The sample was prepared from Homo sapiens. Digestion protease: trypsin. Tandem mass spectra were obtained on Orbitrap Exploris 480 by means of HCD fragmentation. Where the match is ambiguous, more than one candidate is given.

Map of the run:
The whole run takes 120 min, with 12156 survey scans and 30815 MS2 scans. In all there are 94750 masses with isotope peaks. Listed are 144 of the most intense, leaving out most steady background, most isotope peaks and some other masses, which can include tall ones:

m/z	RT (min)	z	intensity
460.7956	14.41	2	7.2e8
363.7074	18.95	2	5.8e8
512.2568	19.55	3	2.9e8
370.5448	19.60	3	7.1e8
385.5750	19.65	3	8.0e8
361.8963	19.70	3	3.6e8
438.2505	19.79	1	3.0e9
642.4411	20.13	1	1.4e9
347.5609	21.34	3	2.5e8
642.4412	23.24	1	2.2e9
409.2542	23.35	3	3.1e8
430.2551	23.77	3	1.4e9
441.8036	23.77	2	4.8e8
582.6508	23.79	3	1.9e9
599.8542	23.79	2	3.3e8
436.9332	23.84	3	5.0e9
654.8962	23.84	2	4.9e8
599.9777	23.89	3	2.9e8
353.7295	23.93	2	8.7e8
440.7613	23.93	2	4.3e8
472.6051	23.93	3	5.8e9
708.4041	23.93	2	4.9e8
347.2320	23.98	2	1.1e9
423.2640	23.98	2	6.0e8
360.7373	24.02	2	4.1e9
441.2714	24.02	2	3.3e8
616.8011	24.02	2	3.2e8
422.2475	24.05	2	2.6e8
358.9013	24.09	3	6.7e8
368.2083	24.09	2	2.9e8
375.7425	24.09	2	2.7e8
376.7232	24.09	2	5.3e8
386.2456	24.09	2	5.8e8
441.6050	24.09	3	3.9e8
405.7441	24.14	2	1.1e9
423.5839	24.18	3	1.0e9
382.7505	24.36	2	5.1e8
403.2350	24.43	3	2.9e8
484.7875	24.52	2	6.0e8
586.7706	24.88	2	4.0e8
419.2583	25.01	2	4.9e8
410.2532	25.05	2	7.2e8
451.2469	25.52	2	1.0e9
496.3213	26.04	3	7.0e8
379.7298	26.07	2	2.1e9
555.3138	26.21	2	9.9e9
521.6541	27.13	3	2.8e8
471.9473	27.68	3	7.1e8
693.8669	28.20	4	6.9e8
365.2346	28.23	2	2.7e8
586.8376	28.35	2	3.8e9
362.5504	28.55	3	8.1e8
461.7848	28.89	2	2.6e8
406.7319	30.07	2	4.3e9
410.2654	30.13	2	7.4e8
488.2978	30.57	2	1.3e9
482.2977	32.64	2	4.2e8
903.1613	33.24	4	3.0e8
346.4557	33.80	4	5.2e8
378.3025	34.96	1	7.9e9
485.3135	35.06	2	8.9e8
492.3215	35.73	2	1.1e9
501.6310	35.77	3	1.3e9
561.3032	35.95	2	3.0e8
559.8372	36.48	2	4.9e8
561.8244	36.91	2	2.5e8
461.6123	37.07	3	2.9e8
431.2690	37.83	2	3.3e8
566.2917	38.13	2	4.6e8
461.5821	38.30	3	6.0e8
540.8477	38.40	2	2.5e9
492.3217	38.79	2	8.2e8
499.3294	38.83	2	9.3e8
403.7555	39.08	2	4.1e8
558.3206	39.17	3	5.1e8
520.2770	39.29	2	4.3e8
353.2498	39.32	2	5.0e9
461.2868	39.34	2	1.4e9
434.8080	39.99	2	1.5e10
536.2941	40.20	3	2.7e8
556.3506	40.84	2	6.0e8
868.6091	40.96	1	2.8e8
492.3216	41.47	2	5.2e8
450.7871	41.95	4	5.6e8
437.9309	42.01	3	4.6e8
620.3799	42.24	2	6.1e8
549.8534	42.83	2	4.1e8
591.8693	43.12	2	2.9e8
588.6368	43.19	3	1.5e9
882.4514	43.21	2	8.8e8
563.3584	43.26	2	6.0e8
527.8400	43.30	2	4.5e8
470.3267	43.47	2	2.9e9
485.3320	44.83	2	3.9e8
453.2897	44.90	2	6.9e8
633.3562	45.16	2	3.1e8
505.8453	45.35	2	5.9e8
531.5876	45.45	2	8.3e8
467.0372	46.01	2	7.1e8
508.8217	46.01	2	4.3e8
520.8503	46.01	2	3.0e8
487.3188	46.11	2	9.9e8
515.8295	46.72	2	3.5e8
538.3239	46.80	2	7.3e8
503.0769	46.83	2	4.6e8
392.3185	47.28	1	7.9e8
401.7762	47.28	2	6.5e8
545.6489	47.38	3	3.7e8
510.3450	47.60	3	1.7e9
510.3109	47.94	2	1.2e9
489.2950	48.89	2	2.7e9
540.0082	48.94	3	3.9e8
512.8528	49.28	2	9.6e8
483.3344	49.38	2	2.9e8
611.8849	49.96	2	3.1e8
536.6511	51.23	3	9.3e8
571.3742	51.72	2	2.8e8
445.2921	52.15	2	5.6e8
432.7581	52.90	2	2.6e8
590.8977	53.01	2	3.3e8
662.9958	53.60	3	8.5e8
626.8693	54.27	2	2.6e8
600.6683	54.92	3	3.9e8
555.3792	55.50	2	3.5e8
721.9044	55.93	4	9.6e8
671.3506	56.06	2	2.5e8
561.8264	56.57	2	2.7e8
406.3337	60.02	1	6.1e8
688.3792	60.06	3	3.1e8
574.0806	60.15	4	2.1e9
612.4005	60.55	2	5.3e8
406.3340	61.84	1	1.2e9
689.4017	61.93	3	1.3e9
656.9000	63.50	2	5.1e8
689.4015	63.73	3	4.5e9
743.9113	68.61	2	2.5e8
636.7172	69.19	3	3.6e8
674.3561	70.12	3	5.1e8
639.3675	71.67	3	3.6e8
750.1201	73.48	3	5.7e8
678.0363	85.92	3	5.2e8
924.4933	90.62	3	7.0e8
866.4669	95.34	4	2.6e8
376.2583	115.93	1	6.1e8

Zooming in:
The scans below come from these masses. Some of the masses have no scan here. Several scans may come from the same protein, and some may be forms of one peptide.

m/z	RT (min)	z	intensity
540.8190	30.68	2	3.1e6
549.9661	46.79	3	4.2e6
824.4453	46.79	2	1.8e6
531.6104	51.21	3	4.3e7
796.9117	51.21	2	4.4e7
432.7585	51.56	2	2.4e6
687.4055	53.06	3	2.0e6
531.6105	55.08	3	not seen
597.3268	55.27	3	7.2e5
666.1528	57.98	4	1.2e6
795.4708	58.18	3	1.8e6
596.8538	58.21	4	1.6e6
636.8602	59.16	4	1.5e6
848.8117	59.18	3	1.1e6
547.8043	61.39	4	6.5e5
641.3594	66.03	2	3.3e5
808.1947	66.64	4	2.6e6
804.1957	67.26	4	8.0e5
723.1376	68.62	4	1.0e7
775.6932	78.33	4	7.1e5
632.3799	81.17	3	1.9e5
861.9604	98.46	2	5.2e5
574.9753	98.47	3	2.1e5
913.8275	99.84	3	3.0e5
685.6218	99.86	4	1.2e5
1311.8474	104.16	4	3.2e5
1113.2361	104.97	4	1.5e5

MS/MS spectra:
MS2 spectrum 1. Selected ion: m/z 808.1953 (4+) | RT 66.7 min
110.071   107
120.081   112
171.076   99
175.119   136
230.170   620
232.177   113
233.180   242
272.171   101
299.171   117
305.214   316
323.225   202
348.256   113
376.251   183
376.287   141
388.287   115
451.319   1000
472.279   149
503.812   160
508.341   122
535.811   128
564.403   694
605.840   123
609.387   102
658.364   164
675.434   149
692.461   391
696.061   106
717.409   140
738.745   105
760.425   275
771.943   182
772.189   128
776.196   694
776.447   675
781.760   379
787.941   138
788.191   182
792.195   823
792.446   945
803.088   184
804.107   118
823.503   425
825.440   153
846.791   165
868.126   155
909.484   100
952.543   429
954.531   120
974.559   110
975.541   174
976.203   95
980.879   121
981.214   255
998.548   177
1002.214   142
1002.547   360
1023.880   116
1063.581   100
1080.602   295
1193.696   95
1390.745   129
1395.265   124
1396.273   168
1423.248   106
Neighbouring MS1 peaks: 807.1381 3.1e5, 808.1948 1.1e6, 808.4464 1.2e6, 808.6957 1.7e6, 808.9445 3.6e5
Best hit: [TMTpro]-AM[Oxidation]K[TMTpro]DEEK[TMTpro]M[Oxidation]ELQEMQLK[TMTpro]
Conf.: low
Runners-up: [TMTpro]-AM[Oxidation]K[TMTpro]DEEK[TMTpro]M[Oxidation]EIQEMQLK[TMTpro] [low]
Source protein: Tropomyosin beta chain (TPM2, P07951) (or a close relative)
Peak identities for the leading candidate: {"451.319": "y1", "564.403": "y2", "692.461": "y3", "823.503": "y4", "952.543": "y5", "1080.602": "y6", "1193.696": "y7", "376.251": "b1", "535.811": "b4++", "803.088": "b12+++", "675.434": "y3-NH3", "1063.581": "y6-NH3", "348.256": "a1", "792.195": "precursor-CH4SO++++", "305.214": "whole tag", "792.446": "precursor-CH4SO++++ M+1"}

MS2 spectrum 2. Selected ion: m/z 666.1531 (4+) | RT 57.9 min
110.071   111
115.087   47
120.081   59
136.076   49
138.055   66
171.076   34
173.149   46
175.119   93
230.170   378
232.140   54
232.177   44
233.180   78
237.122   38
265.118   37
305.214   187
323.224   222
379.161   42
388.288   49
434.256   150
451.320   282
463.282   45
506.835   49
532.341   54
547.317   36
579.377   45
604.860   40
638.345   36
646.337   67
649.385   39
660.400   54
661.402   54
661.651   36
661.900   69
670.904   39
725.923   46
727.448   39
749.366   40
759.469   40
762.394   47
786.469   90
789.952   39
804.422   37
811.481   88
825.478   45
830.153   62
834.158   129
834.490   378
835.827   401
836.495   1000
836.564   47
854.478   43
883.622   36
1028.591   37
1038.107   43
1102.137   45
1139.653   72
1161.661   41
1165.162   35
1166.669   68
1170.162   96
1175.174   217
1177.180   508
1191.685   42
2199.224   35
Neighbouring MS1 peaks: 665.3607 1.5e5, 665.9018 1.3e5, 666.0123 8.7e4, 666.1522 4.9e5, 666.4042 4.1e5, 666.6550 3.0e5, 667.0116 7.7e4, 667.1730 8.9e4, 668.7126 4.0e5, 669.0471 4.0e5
Best hit: [TMTpro]-EAQE[Methyl]K[TMTpro]LEQAEK[TMTpro]K[TMTpro]
Conf.: low
Source protein: Tropomyosin beta chain (TPM2, P07951), if the peptide is right
Peak identities: {"451.320": "y1", "883.622": "y2", "506.835": "y3++", "670.904": "y6++", "727.448": "y7++", "434.256": "b1", "604.860": "b5++", "661.402": "b6++", "725.923": "b7++", "789.952": "b8++", "825.478": "b9++", "1191.685": "b5-NH3", "661.651": "precursor-H2O++++", "661.900": "precursor-NH3++++", "305.214": "whole tag"}

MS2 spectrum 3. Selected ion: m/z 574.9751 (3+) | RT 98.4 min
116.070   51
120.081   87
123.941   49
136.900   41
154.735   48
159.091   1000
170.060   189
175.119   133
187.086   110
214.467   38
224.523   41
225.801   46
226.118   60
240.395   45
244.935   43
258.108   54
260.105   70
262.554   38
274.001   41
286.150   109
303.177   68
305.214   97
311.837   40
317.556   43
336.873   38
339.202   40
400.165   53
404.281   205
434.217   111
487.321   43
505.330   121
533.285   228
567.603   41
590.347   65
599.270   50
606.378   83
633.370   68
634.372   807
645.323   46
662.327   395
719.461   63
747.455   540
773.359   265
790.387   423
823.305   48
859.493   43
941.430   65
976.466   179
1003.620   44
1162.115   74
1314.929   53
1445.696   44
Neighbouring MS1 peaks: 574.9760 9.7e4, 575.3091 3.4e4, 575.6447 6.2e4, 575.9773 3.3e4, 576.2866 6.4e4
Best hit: [TMTpro]-VTEIWQEVMQR
Conf.: high
Source protein: Extracellular superoxide dismutase [Cu-Zn] (SOD3, P08294)
Peak identities: {"175.119": "y1", "303.177": "y2", "434.217": "y3", "533.285": "y4", "662.327": "y5", "790.387": "y6", "976.466": "y7", "404.281": "b1", "505.330": "b2", "634.372": "b3", "747.455": "b4", "286.150": "y2-NH3", "773.359": "y6-NH3", "487.321": "b2-H2O", "606.378": "a3", "719.461": "a4", "258.108": "QE internal", "260.105": "MQ internal", "159.091": "Imm-W", "305.214": "whole tag"}

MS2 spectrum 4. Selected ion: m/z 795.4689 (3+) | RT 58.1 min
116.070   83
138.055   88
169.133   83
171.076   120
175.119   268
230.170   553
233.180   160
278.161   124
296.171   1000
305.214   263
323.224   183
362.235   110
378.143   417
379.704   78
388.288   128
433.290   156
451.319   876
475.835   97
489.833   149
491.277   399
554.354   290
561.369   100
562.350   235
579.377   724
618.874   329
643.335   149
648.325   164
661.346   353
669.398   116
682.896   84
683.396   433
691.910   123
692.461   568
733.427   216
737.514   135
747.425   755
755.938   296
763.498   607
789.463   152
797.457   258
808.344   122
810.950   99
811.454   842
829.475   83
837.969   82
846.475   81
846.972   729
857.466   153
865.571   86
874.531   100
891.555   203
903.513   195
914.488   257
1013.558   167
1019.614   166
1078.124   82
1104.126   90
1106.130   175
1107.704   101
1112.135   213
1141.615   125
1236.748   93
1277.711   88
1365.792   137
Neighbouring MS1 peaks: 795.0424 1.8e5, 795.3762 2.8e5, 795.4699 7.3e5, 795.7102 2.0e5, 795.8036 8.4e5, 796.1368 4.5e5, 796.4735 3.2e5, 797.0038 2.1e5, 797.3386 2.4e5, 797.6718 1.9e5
Best hit: [TMTpro]-K[TMTpro]QLEEEQQALQK[TMTpro]
Conf.: high
Source protein: Tropomyosin beta chain (TPM2, P07951)
Peak identities: {"451.319": "y1", "579.377": "y2", "692.461": "y3", "763.498": "y4", "891.555": "y5", "1019.614": "y6", "737.514": "b1", "865.571": "b2", "433.290": "b2++", "489.833": "b3++", "1107.704": "b4", "554.354": "b4++", "1236.748": "b5", "618.874": "b5++", "1365.792": "b6", "683.396": "b6++", "747.425": "b7++", "811.454": "b8++", "846.972": "b9++", "903.513": "b10++", "561.369": "y2-H2O", "562.350": "y2-NH3", "874.531": "y5-NH3", "837.969": "b9-H2O++", "789.463": "precursor-H2O+++", "305.214": "whole tag"}

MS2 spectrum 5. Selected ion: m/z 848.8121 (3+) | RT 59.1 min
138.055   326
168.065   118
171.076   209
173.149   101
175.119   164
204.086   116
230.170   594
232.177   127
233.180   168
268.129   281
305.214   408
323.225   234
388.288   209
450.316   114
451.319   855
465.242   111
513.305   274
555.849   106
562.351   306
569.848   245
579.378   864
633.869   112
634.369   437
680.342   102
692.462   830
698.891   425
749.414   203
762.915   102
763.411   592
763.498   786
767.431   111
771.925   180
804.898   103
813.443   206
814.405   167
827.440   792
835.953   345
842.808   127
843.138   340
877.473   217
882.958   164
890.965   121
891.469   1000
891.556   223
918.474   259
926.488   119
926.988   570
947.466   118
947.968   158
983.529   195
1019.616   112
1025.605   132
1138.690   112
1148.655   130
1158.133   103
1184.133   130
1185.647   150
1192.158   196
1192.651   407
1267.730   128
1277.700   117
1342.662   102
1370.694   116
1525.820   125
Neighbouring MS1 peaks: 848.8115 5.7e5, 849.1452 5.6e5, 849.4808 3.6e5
Compared with scan 4, the neutral mass is about 160.03 Da heavier. Recurring here: that scan's y1, y2, y3, y4, y5 and y6. Shifted by that mass, divided by the ion's charge: scan 4's b2 to 1025.605 (b3 here), b2++ to 513.305 (b3++ here), b3++ to 569.848 (b4++ here), b4 to 1267.730 (b5 here), b4++ to 634.369 (b5++ here).
Best hit: [TMTpro]-C[Carbamidomethyl]K[TMTpro]QLEEEQQALQK[TMTpro]
Conf.: high
Source protein: Tropomyosin beta chain (TPM2, P07951)
Peak identities: {"451.319": "y1", "579.378": "y2", "692.462": "y3", "763.498": "y4", "891.556": "y5", "1019.616": "y6", "1148.655": "y7", "1277.700": "y8", "465.242": "b1", "1025.605": "b3", "513.305": "b3++", "1138.690": "b4", "569.848": "b4++", "1267.730": "b5", "634.369": "b5++", "698.891": "b6++", "1525.820": "b7", "763.411": "b7++", "827.440": "b8++", "891.469": "b9++", "926.988": "b10++", "983.529": "b11++", "562.351": "y2-NH3", "882.958": "b9-NH3++", "918.474": "b10-NH3++", "842.808": "precursor-H2O+++", "843.138": "precursor-NH3+++", "305.214": "whole tag"}

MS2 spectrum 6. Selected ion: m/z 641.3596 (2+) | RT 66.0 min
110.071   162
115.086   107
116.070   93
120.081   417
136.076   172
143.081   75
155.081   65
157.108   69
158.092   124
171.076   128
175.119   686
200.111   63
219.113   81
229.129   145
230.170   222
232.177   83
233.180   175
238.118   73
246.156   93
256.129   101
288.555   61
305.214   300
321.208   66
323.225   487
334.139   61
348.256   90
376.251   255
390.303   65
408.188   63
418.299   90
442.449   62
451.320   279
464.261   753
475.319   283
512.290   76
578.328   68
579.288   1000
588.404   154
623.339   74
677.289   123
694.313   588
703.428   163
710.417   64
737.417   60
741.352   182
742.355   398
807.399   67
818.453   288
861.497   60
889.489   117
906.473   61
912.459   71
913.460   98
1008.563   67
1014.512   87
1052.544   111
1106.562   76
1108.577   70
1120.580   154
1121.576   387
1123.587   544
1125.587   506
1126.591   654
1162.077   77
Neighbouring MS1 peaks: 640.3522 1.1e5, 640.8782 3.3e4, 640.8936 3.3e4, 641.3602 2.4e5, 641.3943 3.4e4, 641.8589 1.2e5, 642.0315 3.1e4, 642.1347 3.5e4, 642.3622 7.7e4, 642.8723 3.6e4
Best hit: [TMTpro]-AVIDDAFAR
Conf.: high
Source protein: Matrix metalloproteinase-9 (MMP9, P14780)
Peak identities: {"175.119": "y1", "246.156": "y2", "464.261": "y4", "579.288": "y5", "694.313": "y6", "807.399": "y7", "906.473": "y8", "376.251": "b1", "475.319": "b2", "588.404": "b3", "703.428": "b4", "818.453": "b5", "889.489": "b6", "157.108": "y1-H2O", "158.092": "y1-NH3", "229.129": "y2-NH3", "677.289": "y6-NH3", "348.256": "a1", "861.497": "a6", "219.113": "AF internal", "334.139": "DAF internal", "120.081": "Imm-F", "305.214": "whole tag"}

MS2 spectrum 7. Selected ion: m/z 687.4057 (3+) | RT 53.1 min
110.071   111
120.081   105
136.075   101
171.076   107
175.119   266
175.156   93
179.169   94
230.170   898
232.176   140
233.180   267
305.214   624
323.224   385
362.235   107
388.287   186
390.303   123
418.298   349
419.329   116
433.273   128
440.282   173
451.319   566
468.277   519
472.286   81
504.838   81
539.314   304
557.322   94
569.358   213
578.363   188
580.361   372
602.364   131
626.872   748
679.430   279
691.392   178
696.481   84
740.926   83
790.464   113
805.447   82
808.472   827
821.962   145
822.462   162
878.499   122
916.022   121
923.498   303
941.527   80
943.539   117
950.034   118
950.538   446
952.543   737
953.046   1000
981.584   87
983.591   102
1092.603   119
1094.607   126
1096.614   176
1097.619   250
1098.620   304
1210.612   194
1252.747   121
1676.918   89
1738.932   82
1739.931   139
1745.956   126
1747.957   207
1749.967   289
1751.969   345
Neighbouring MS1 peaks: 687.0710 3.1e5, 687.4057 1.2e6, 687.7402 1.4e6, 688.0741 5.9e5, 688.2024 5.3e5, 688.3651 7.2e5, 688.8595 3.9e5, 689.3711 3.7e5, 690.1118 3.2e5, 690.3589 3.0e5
Best hit: [TMTpro]-LK[TMTpro]GTEDEVEK[TMTpro]
Conf.: high
Source protein: Tropomyosin beta chain (TPM2, P07951)
Peak identities: {"451.319": "y1", "580.361": "y2", "679.430": "y3", "808.472": "y4", "923.498": "y5", "1210.612": "y8", "821.962": "y9++", "418.298": "b1", "504.838": "b4++", "569.358": "b5++", "1252.747": "b6", "626.872": "b6++", "691.392": "b7++", "740.926": "b8++", "805.447": "b9++", "790.464": "y4-H2O", "390.303": "a1", "305.214": "whole tag", "822.462": "y9++ M+1"}

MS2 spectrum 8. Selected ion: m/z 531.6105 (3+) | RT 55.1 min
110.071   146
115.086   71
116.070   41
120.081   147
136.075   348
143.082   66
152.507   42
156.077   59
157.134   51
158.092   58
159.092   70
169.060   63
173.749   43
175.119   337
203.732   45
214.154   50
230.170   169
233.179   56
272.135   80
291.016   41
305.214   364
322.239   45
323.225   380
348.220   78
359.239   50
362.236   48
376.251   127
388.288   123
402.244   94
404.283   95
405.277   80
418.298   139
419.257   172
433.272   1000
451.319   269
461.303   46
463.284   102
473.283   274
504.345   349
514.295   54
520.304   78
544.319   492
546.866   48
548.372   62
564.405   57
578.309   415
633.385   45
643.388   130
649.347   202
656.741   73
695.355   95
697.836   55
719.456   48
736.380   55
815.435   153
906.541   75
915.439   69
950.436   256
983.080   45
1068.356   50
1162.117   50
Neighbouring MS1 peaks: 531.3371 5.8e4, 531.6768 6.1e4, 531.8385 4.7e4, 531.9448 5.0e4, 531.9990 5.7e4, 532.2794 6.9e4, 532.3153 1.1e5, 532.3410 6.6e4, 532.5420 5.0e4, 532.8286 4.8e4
Best hit: [TMTpro]-ASDAEGDVAALNR
Conf.: high
Source protein: a variant or close relative of Tropomyosin beta chain (TPM2, P07951)
Peak identities: {"175.119": "y1", "402.244": "y3", "473.283": "y4", "544.319": "y5", "643.388": "y6", "815.435": "y8", "376.251": "b1", "463.284": "b2", "578.309": "b3", "649.347": "b4", "950.436": "b7", "158.092": "y1-NH3", "272.135": "y2-NH3", "305.214": "whole tag"}

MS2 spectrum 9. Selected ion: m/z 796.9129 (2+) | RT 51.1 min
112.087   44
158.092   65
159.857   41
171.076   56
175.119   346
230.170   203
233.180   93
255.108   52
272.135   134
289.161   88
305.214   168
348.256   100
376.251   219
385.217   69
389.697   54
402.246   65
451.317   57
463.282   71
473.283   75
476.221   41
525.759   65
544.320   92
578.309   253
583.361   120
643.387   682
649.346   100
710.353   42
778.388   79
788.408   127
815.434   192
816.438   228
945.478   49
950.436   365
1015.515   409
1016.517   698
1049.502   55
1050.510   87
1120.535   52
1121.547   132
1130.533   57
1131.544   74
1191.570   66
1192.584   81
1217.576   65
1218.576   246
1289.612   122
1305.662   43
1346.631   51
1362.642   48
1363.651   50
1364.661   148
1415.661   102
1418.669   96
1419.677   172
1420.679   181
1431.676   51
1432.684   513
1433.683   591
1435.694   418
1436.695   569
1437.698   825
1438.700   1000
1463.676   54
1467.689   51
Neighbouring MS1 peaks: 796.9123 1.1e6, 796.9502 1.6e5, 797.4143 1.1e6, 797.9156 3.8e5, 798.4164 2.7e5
Same neutral mass as scan 8, at another charge, but 4 min earlier. The peaks in common include that scan's b4, b7, y1, y3, y4, y5, y6 and y8.
Best hit: [TMTpro]-ASDAEGDVAALNR
Conf.: high
Source protein: a variant or close relative of Tropomyosin beta chain (TPM2, P07951)
Peak identities: {"175.119": "y1", "289.161": "y2", "402.246": "y3", "473.283": "y4", "544.320": "y5", "643.387": "y6", "815.434": "y8", "1015.515": "y10", "1130.533": "y11", "1217.576": "y12", "376.251": "b1", "463.282": "b2", "578.309": "b3", "649.346": "b4", "778.388": "b5", "950.436": "b7", "1049.502": "b8", "1120.535": "b9", "1191.570": "b10", "158.092": "y1-NH3", "272.135": "y2-NH3", "385.217": "y3-NH3", "348.256": "a1", "112.087": "Imm-R-NH3", "305.214": "whole tag", "1131.544": "y11 M+1"}

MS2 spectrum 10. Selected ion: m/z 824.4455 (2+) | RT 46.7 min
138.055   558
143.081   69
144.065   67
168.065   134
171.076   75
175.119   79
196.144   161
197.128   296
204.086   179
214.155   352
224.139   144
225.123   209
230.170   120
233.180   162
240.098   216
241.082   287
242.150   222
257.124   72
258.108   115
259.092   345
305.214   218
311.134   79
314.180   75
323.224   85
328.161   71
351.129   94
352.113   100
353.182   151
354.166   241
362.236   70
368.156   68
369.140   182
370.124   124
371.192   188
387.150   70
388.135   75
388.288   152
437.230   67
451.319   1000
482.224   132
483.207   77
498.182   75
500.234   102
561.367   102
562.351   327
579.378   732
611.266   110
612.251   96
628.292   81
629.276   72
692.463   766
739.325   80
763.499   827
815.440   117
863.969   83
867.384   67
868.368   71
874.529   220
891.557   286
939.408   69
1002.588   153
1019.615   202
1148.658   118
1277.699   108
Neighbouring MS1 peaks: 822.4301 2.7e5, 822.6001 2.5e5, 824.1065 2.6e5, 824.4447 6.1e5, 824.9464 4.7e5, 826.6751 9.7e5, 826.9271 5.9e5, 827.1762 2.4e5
Compared with scan 4, the neutral mass is about 736.51 Da lighter. Shared peaks include that scan's y1, y2, y3, y4, y5 and y6. Moved by the same mass: scan 4's b4 to 371.192 (b3 here), b5 to 500.234 (b4 here), b6 to 629.276 (b5 here).
Best hit: QLEEEQQALQK[TMTpro]
Conf.: high
Source protein: Tropomyosin beta chain (TPM2, P07951)
Peak identities: {"451.319": "y1", "579.378": "y2", "692.463": "y3", "763.499": "y4", "891.557": "y5", "1019.615": "y6", "1148.658": "y7", "1277.699": "y8", "242.150": "b2", "371.192": "b3", "500.234": "b4", "629.276": "b5", "561.367": "y2-H2O", "562.351": "y2-NH3", "874.529": "y5-NH3", "1002.588": "y6-NH3", "224.139": "b2-H2O", "225.123": "b2-NH3", "353.182": "b3-H2O", "354.166": "b3-NH3", "482.224": "b4-H2O", "483.207": "b4-NH3", "611.266": "b5-H2O", "612.251": "b5-NH3", "739.325": "b6-H2O", "867.384": "b7-H2O", "868.368": "b7-NH3", "939.408": "b8-NH3", "214.155": "a2", "815.440": "precursor-H2O++", "240.098": "EQ-H2O internal", "241.082": "EE-H2O internal", "257.124": "QQ internal", "258.108": "EQ internal", "259.092": "EE internal", "328.161": "QQA internal", "369.140": "EEQ-H2O internal", "370.124": "EEE-H2O internal", "387.150": "EEQ internal", "388.135": "EEE internal", "305.214": "whole tag"}

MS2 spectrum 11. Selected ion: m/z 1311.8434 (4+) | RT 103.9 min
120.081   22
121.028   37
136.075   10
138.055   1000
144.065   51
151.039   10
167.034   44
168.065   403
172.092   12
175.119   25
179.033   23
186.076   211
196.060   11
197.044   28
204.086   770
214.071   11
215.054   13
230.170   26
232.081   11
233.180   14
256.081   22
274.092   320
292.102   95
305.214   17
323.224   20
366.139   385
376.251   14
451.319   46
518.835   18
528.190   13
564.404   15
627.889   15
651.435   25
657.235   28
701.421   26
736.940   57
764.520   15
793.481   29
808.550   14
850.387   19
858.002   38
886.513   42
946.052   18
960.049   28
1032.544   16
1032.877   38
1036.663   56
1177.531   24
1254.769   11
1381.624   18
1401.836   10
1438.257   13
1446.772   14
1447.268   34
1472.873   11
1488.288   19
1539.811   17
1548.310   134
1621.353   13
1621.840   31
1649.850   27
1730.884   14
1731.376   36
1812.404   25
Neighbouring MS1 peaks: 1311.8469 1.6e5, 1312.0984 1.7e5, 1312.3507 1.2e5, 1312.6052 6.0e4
Best hit: [TMTpro]-AK[TMTpro]LDAFFALEGFPTEPN[Glycan:HexNAc4Hex5Fuc1NeuAc2]SSSR selected as M+1
Conf.: fairly high
Source protein: Extracellular superoxide dismutase [Cu-Zn] (SOD3, P08294)
Peak identities: {"175.119": "y1", "376.251": "b1", "808.550": "b2", "1036.663": "b4", "518.835": "b4++", "1254.769": "b6", "627.889": "b6++", "1401.836": "b7", "701.421": "b7++", "1472.873": "b8", "736.940": "b8++", "793.481": "b9++", "858.002": "b10++", "886.513": "b11++", "960.049": "b12++", "138.055": "HexNAc fragment oxonium", "144.065": "HexNAc fragment oxonium", "168.065": "HexNAc-2H2O oxonium", "186.076": "HexNAc-H2O oxonium", "204.086": "HexNAc oxonium", "274.092": "NeuAc-H2O oxonium", "292.102": "NeuAc oxonium", "366.139": "HexHexNAc oxonium", "528.190": "Hex2HexNAc oxonium", "657.235": "HexHexNAcNeuAc oxonium", "1032.544": "Y1+++", "1446.772": "Y0++", "1548.310": "Y1++", "1621.353": "Y1+Fuc++", "1649.850": "Y2++", "1730.884": "Y3++", "120.081": "Imm-F", "305.214": "whole tag", "1032.877": "Y1+++ M+1", "1447.268": "Y0++ M+1", "1731.376": "Y3++ M+1"}

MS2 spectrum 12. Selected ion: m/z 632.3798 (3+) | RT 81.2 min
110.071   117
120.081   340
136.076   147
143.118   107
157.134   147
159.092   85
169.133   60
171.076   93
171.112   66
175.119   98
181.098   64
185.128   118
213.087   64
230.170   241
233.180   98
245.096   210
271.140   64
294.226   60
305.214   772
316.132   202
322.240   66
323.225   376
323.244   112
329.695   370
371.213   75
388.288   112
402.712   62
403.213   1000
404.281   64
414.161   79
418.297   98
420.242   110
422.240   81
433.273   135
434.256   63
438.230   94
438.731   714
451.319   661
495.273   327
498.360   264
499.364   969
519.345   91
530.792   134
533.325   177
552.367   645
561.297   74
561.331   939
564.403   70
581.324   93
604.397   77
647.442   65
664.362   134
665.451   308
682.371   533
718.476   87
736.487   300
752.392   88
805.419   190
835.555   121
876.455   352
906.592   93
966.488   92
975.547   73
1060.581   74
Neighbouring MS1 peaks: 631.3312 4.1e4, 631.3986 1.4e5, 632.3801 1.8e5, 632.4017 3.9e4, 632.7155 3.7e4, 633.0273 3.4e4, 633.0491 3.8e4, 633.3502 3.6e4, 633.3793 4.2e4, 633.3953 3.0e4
Best hit: [TMTpro]-QQPM[Oxidation]ALAVALTK[TMTpro]
Conf.: high
Source protein: Lysosomal alpha-glucosidase (GAA, P10253)
Peak identities: {"451.319": "y1", "552.367": "y2", "665.451": "y3", "736.487": "y4", "835.555": "y5", "906.592": "y6", "433.273": "b1", "561.331": "b2", "805.419": "b4", "876.455": "b5", "1060.581": "b7", "647.442": "y3-H2O", "718.476": "y4-H2O", "316.132": "PM[Oxidation]A internal", "305.214": "whole tag"}

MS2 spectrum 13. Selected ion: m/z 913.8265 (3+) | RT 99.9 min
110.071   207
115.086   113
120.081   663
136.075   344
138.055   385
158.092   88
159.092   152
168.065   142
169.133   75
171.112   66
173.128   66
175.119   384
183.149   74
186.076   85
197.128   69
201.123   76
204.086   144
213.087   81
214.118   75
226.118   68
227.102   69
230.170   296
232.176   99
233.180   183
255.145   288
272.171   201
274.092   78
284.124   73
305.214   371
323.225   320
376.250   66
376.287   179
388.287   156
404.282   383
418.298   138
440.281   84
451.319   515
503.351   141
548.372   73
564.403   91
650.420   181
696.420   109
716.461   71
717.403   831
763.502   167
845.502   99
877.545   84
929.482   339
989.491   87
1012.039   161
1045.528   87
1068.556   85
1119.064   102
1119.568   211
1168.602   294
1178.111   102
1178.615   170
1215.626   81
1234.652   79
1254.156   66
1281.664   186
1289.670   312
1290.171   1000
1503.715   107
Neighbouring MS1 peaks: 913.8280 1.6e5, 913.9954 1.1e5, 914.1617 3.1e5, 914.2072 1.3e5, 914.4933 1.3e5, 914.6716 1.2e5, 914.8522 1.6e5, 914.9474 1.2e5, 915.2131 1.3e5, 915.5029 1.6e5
Best hit: [TMTpro]-VVFLNTQLC[Carbamidomethyl]QFRPDAFGGLPR
Conf.: high
Source protein: Carboxypeptidase N subunit 2 (CPN2, P22792)
Peak identities: {"175.119": "y1", "272.171": "y2", "717.403": "y7", "929.482": "y9", "1045.528": "y18++", "1119.064": "y19++", "1168.602": "y20++", "404.282": "b1", "503.351": "b2", "650.420": "b3", "763.502": "b4", "877.545": "b5", "1012.039": "b14++", "1178.111": "b18++", "1234.652": "b19++", "158.092": "y1-NH3", "255.145": "y2-NH3", "1068.556": "y10-NH3", "1215.626": "y11-NH3", "1503.715": "y13-NH3", "376.287": "a1", "171.112": "GL internal", "213.087": "PD internal", "284.124": "PDA internal", "120.081": "Imm-F", "305.214": "whole tag", "1119.568": "y19++ M+1", "1178.615": "b18++ M+1"}

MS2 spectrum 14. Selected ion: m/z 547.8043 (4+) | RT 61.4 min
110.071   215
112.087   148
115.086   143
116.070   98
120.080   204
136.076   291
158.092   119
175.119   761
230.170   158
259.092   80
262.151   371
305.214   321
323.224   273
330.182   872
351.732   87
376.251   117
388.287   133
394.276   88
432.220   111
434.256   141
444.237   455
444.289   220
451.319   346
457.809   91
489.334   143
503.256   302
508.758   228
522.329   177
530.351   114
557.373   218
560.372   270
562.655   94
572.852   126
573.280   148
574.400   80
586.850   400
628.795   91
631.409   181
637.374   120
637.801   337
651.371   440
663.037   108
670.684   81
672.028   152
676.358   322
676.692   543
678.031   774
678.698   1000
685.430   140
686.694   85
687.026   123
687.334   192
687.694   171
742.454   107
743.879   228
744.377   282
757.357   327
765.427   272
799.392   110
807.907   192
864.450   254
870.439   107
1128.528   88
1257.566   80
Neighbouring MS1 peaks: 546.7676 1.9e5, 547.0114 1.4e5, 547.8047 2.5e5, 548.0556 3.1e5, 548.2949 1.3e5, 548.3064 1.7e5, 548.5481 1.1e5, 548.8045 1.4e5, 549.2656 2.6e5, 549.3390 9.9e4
Best hit: [TMTpro]-RIQLVEEELDRAQER
Conf.: high
Source protein: Tropomyosin beta chain (TPM2, P07951) (or a close relative)
Peak identities: {"175.119": "y1", "432.220": "y3", "503.256": "y4", "330.182": "y5++", "444.237": "y7++", "508.758": "y8++", "573.280": "y9++", "637.801": "y10++", "687.334": "y11++", "743.879": "y12++", "807.907": "y13++", "864.450": "y14++", "574.400": "b2", "351.732": "b3++", "457.809": "b5++", "522.329": "b6++", "586.850": "b7++", "651.371": "b8++", "765.427": "b10++", "562.655": "b11+++", "672.028": "b14+++", "158.092": "y1-NH3", "757.357": "y6-NH3", "870.439": "y7-NH3", "1128.528": "y9-NH3", "1257.566": "y10-NH3", "628.795": "y10-H2O++", "799.392": "y13-NH3++", "557.373": "b2-NH3", "685.430": "b3-NH3", "259.092": "EE internal", "112.087": "Imm-R-NH3", "305.214": "whole tag", "744.377": "y12++ M+1"}

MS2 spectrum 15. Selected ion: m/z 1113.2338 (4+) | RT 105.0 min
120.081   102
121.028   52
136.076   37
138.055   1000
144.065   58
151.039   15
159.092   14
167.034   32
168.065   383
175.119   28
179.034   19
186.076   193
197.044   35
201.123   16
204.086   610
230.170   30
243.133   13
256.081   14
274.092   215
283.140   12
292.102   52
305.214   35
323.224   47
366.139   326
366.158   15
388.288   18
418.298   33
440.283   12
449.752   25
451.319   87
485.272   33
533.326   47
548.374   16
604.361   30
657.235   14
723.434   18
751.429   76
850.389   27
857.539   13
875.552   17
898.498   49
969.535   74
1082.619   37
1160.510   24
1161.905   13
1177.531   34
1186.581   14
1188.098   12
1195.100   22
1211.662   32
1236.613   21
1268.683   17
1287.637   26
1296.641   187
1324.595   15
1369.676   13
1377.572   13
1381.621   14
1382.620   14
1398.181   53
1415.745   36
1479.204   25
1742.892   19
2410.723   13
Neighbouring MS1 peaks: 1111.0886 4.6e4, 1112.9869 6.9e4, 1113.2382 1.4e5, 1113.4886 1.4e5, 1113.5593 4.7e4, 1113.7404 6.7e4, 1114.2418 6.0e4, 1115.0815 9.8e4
Best hit: [TMTpro]-LDAFFALEGFPTEPN[Glycan:HexNAc4Hex5Fuc1NeuAc1]SSSR selected as M+1
Conf.: fairly high
Source protein: Extracellular superoxide dismutase [Cu-Zn] (SOD3, P08294)
Peak identities: {"175.119": "y1", "418.298": "b1", "533.326": "b2", "604.361": "b3", "751.429": "b4", "898.498": "b5", "969.535": "b6", "1082.619": "b7", "1211.662": "b8", "1268.683": "b9", "1415.745": "b10", "1742.892": "b13", "723.434": "a4", "138.055": "HexNAc fragment oxonium", "144.065": "HexNAc fragment oxonium", "168.065": "HexNAc-2H2O oxonium", "186.076": "HexNAc-H2O oxonium", "204.086": "HexNAc oxonium", "274.092": "NeuAc-H2O oxonium", "292.102": "NeuAc oxonium", "366.139": "HexHexNAc oxonium", "657.235": "HexHexNAcNeuAc oxonium", "1195.100": "Y0++", "1296.641": "Y1++", "1369.676": "Y1+Fuc++", "1398.181": "Y2++", "1479.204": "Y3++", "243.133": "LE internal", "120.081": "Imm-F", "305.214": "whole tag"}

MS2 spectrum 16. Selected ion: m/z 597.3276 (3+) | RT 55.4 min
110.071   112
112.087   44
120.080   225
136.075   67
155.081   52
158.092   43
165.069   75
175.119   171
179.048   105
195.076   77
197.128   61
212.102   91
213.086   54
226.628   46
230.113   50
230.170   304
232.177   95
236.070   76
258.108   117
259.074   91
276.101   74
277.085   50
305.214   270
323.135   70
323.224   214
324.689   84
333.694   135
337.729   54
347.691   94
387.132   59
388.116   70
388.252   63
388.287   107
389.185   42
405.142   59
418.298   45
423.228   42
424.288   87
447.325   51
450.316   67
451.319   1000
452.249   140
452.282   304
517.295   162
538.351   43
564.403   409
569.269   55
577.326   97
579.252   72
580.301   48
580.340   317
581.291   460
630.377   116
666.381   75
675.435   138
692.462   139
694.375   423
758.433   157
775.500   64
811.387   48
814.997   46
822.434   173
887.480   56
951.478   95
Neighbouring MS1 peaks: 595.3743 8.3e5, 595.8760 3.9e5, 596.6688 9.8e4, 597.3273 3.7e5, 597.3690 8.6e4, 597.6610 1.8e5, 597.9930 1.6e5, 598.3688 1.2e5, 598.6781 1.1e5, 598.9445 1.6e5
Best hit: [TMTpro]-M[Oxidation]ELQEM[Oxidation]QLK[TMTpro]
Conf.: low
Runners-up: [TMTpro]-M[Oxidation]EIQEM[Oxidation]QLK[TMTpro] [low]
Source protein: Tropomyosin beta chain (TPM2, P07951) (or a close relative)
Peak identities for the leading candidate: {"451.319": "y1", "564.403": "y2", "692.462": "y3", "452.249": "b1", "581.291": "b2", "694.375": "b3", "822.434": "b4", "951.478": "b5", "675.435": "y3-NH3", "775.500": "y4-CH4SO", "517.295": "b2-CH4SO", "630.377": "b3-CH4SO", "758.433": "b4-CH4SO", "887.480": "b5-CH4SO", "666.381": "a3", "387.132": "QEM[Oxidation]-H2O internal", "389.185": "M[Oxidation]QL internal", "405.142": "QEM[Oxidation] internal", "305.214": "whole tag"}

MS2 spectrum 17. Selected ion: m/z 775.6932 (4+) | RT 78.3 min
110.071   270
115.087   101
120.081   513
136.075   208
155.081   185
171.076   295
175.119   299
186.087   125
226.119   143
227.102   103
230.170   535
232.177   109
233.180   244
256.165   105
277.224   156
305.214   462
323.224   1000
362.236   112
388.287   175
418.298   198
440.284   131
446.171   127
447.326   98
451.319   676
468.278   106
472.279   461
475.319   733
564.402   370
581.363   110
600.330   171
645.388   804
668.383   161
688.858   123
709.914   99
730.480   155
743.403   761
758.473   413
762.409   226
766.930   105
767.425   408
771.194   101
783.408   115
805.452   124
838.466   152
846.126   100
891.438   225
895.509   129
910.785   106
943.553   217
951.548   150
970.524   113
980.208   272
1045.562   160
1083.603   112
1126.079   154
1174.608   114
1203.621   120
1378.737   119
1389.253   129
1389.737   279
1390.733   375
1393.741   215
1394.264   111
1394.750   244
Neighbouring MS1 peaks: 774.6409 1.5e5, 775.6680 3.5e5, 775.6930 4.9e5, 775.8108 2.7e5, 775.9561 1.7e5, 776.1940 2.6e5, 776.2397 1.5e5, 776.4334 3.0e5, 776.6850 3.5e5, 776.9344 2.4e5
Best hit: [TMTpro]-LK[TMTpro]GTEDELDK[TMTpro]YSEDLK[TMTpro]
Conf.: fairly high
Source protein: a variant or close relative of Tropomyosin beta chain (TPM2, P07951)
Peak identities: {"451.319": "y1", "564.402": "y2", "895.509": "y5", "418.298": "b1", "805.452": "b9++", "846.126": "b14+++", "771.194": "precursor-H2O++++", "136.075": "Imm-Y", "305.214": "whole tag"}

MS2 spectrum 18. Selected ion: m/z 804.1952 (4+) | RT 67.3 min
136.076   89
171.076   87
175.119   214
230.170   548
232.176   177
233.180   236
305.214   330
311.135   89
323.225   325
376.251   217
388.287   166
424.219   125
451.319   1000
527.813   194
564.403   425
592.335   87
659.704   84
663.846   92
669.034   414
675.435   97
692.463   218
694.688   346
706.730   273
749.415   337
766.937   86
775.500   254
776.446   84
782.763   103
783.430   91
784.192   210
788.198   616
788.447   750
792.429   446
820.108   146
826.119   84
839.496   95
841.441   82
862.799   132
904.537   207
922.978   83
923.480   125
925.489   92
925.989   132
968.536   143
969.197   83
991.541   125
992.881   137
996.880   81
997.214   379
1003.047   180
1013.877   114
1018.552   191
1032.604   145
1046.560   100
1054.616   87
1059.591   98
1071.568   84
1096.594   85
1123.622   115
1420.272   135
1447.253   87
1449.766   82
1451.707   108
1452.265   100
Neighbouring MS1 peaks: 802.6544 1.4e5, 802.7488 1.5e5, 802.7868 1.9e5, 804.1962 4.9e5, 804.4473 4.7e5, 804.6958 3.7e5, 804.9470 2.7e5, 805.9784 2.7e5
Best hit: [TMTpro]-AMK[TMTpro]DEEK[TMTpro]MELQEM[Oxidation]QLK[TMTpro]
Conf.: low
Runners-up: [TMTpro]-AMK[TMTpro]DEEK[TMTpro]MEIQEM[Oxidation]QLK[TMTpro] [low]
Source protein: Tropomyosin beta chain (TPM2, P07951) (or a close relative)
Peak identities for the leading candidate: {"451.319": "y1", "564.403": "y2", "692.463": "y3", "839.496": "y4", "968.536": "y5", "1096.594": "y6", "376.251": "b1", "1054.616": "b4", "527.813": "b4++", "592.335": "b5++", "1003.047": "b9++", "669.034": "b9+++", "1059.591": "b10++", "706.730": "b10+++", "1123.622": "b11++", "749.415": "b11+++", "792.429": "b12+++", "841.441": "b13+++", "675.435": "y3-NH3", "775.500": "y4-CH4SO", "904.537": "y5-CH4SO", "1032.604": "y6-CH4SO", "1071.568": "y12-H2O++", "788.198": "precursor-CH4SO++++", "305.214": "whole tag", "788.447": "precursor-CH4SO++++ M+1"}

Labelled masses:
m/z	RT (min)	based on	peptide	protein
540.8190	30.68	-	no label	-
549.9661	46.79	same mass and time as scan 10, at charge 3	QLEEEQQALQK[TMTpro]	TPM2
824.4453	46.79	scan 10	QLEEEQQALQK[TMTpro]	TPM2
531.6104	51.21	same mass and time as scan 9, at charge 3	[TMTpro]-ASDAEGDVAALNR	a variant or close relative of TPM2
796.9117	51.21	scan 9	[TMTpro]-ASDAEGDVAALNR	a variant or close relative of TPM2
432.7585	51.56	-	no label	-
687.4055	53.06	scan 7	[TMTpro]-LK[TMTpro]GTEDEVEK[TMTpro]	TPM2
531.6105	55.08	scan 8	[TMTpro]-ASDAEGDVAALNR	a variant or close relative of TPM2
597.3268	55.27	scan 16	[TMTpro]-M[Oxidation]ELQEM[Oxidation]QLK[TMTpro] (I or L uncertain)	TPM2 (or a close relative)
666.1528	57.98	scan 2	[TMTpro]-EAQE[Methyl]K[TMTpro]LEQAEK[TMTpro]K[TMTpro] (only a guess)	TPM2, if the peptide is right
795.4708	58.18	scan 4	[TMTpro]-K[TMTpro]QLEEEQQALQK[TMTpro]	TPM2
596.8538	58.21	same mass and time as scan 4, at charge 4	[TMTpro]-K[TMTpro]QLEEEQQALQK[TMTpro]	TPM2
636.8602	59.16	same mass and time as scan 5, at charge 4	[TMTpro]-C[Carbamidomethyl]K[TMTpro]QLEEEQQALQK[TMTpro]	TPM2
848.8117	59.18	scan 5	[TMTpro]-C[Carbamidomethyl]K[TMTpro]QLEEEQQALQK[TMTpro]	TPM2
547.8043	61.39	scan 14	[TMTpro]-RIQLVEEELDRAQER	TPM2 (or a close relative)
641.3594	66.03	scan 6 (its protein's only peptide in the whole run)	[TMTpro]-AVIDDAFAR	MMP9 (rests on one peptide)
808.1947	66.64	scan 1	[TMTpro]-AM[Oxidation]K[TMTpro]DEEK[TMTpro]M[Oxidation]ELQEMQLK[TMTpro] (I or L uncertain)	TPM2 (or a close relative)
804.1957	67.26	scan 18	[TMTpro]-AMK[TMTpro]DEEK[TMTpro]MELQEM[Oxidation]QLK[TMTpro] (I or L uncertain)	TPM2 (or a close relative)
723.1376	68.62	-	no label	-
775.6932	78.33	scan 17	[TMTpro]-LK[TMTpro]GTEDELDK[TMTpro]YSEDLK[TMTpro]	a variant or close relative of TPM2
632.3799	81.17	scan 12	[TMTpro]-QQPM[Oxidation]ALAVALTK[TMTpro]	GAA
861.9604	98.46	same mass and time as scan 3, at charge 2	[TMTpro]-VTEIWQEVMQR	SOD3
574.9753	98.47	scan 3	[TMTpro]-VTEIWQEVMQR	SOD3
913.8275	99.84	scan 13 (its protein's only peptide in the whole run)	[TMTpro]-VVFLNTQLC[Carbamidomethyl]QFRPDAFGGLPR	CPN2 (rests on one peptide)
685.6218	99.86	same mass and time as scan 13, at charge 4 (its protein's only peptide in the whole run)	[TMTpro]-VVFLNTQLC[Carbamidomethyl]QFRPDAFGGLPR	CPN2 (rests on one peptide)
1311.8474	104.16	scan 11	[TMTpro]-AK[TMTpro]LDAFFALEGFPTEPN[Glycan:HexNAc4Hex5Fuc1NeuAc2]SSSR selected as M+1	SOD3
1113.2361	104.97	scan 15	[TMTpro]-LDAFFALEGFPTEPN[Glycan:HexNAc4Hex5Fuc1NeuAc1]SSSR selected as M+1	SOD3

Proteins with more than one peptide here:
- Scans 1, 4, 5, 7, 8, 9, 10, 14, 16, 17 and 18: 9 peptides of Tropomyosin beta chain (TPM2, P07951) or of its close relatives. Scan 2 may belong here too.
- Scans 3, 11 and 15: 3 peptides of Extracellular superoxide dismutase [Cu-Zn] (SOD3, P08294). These scans cover residues 42-52 and 91-111 of its 240 residues.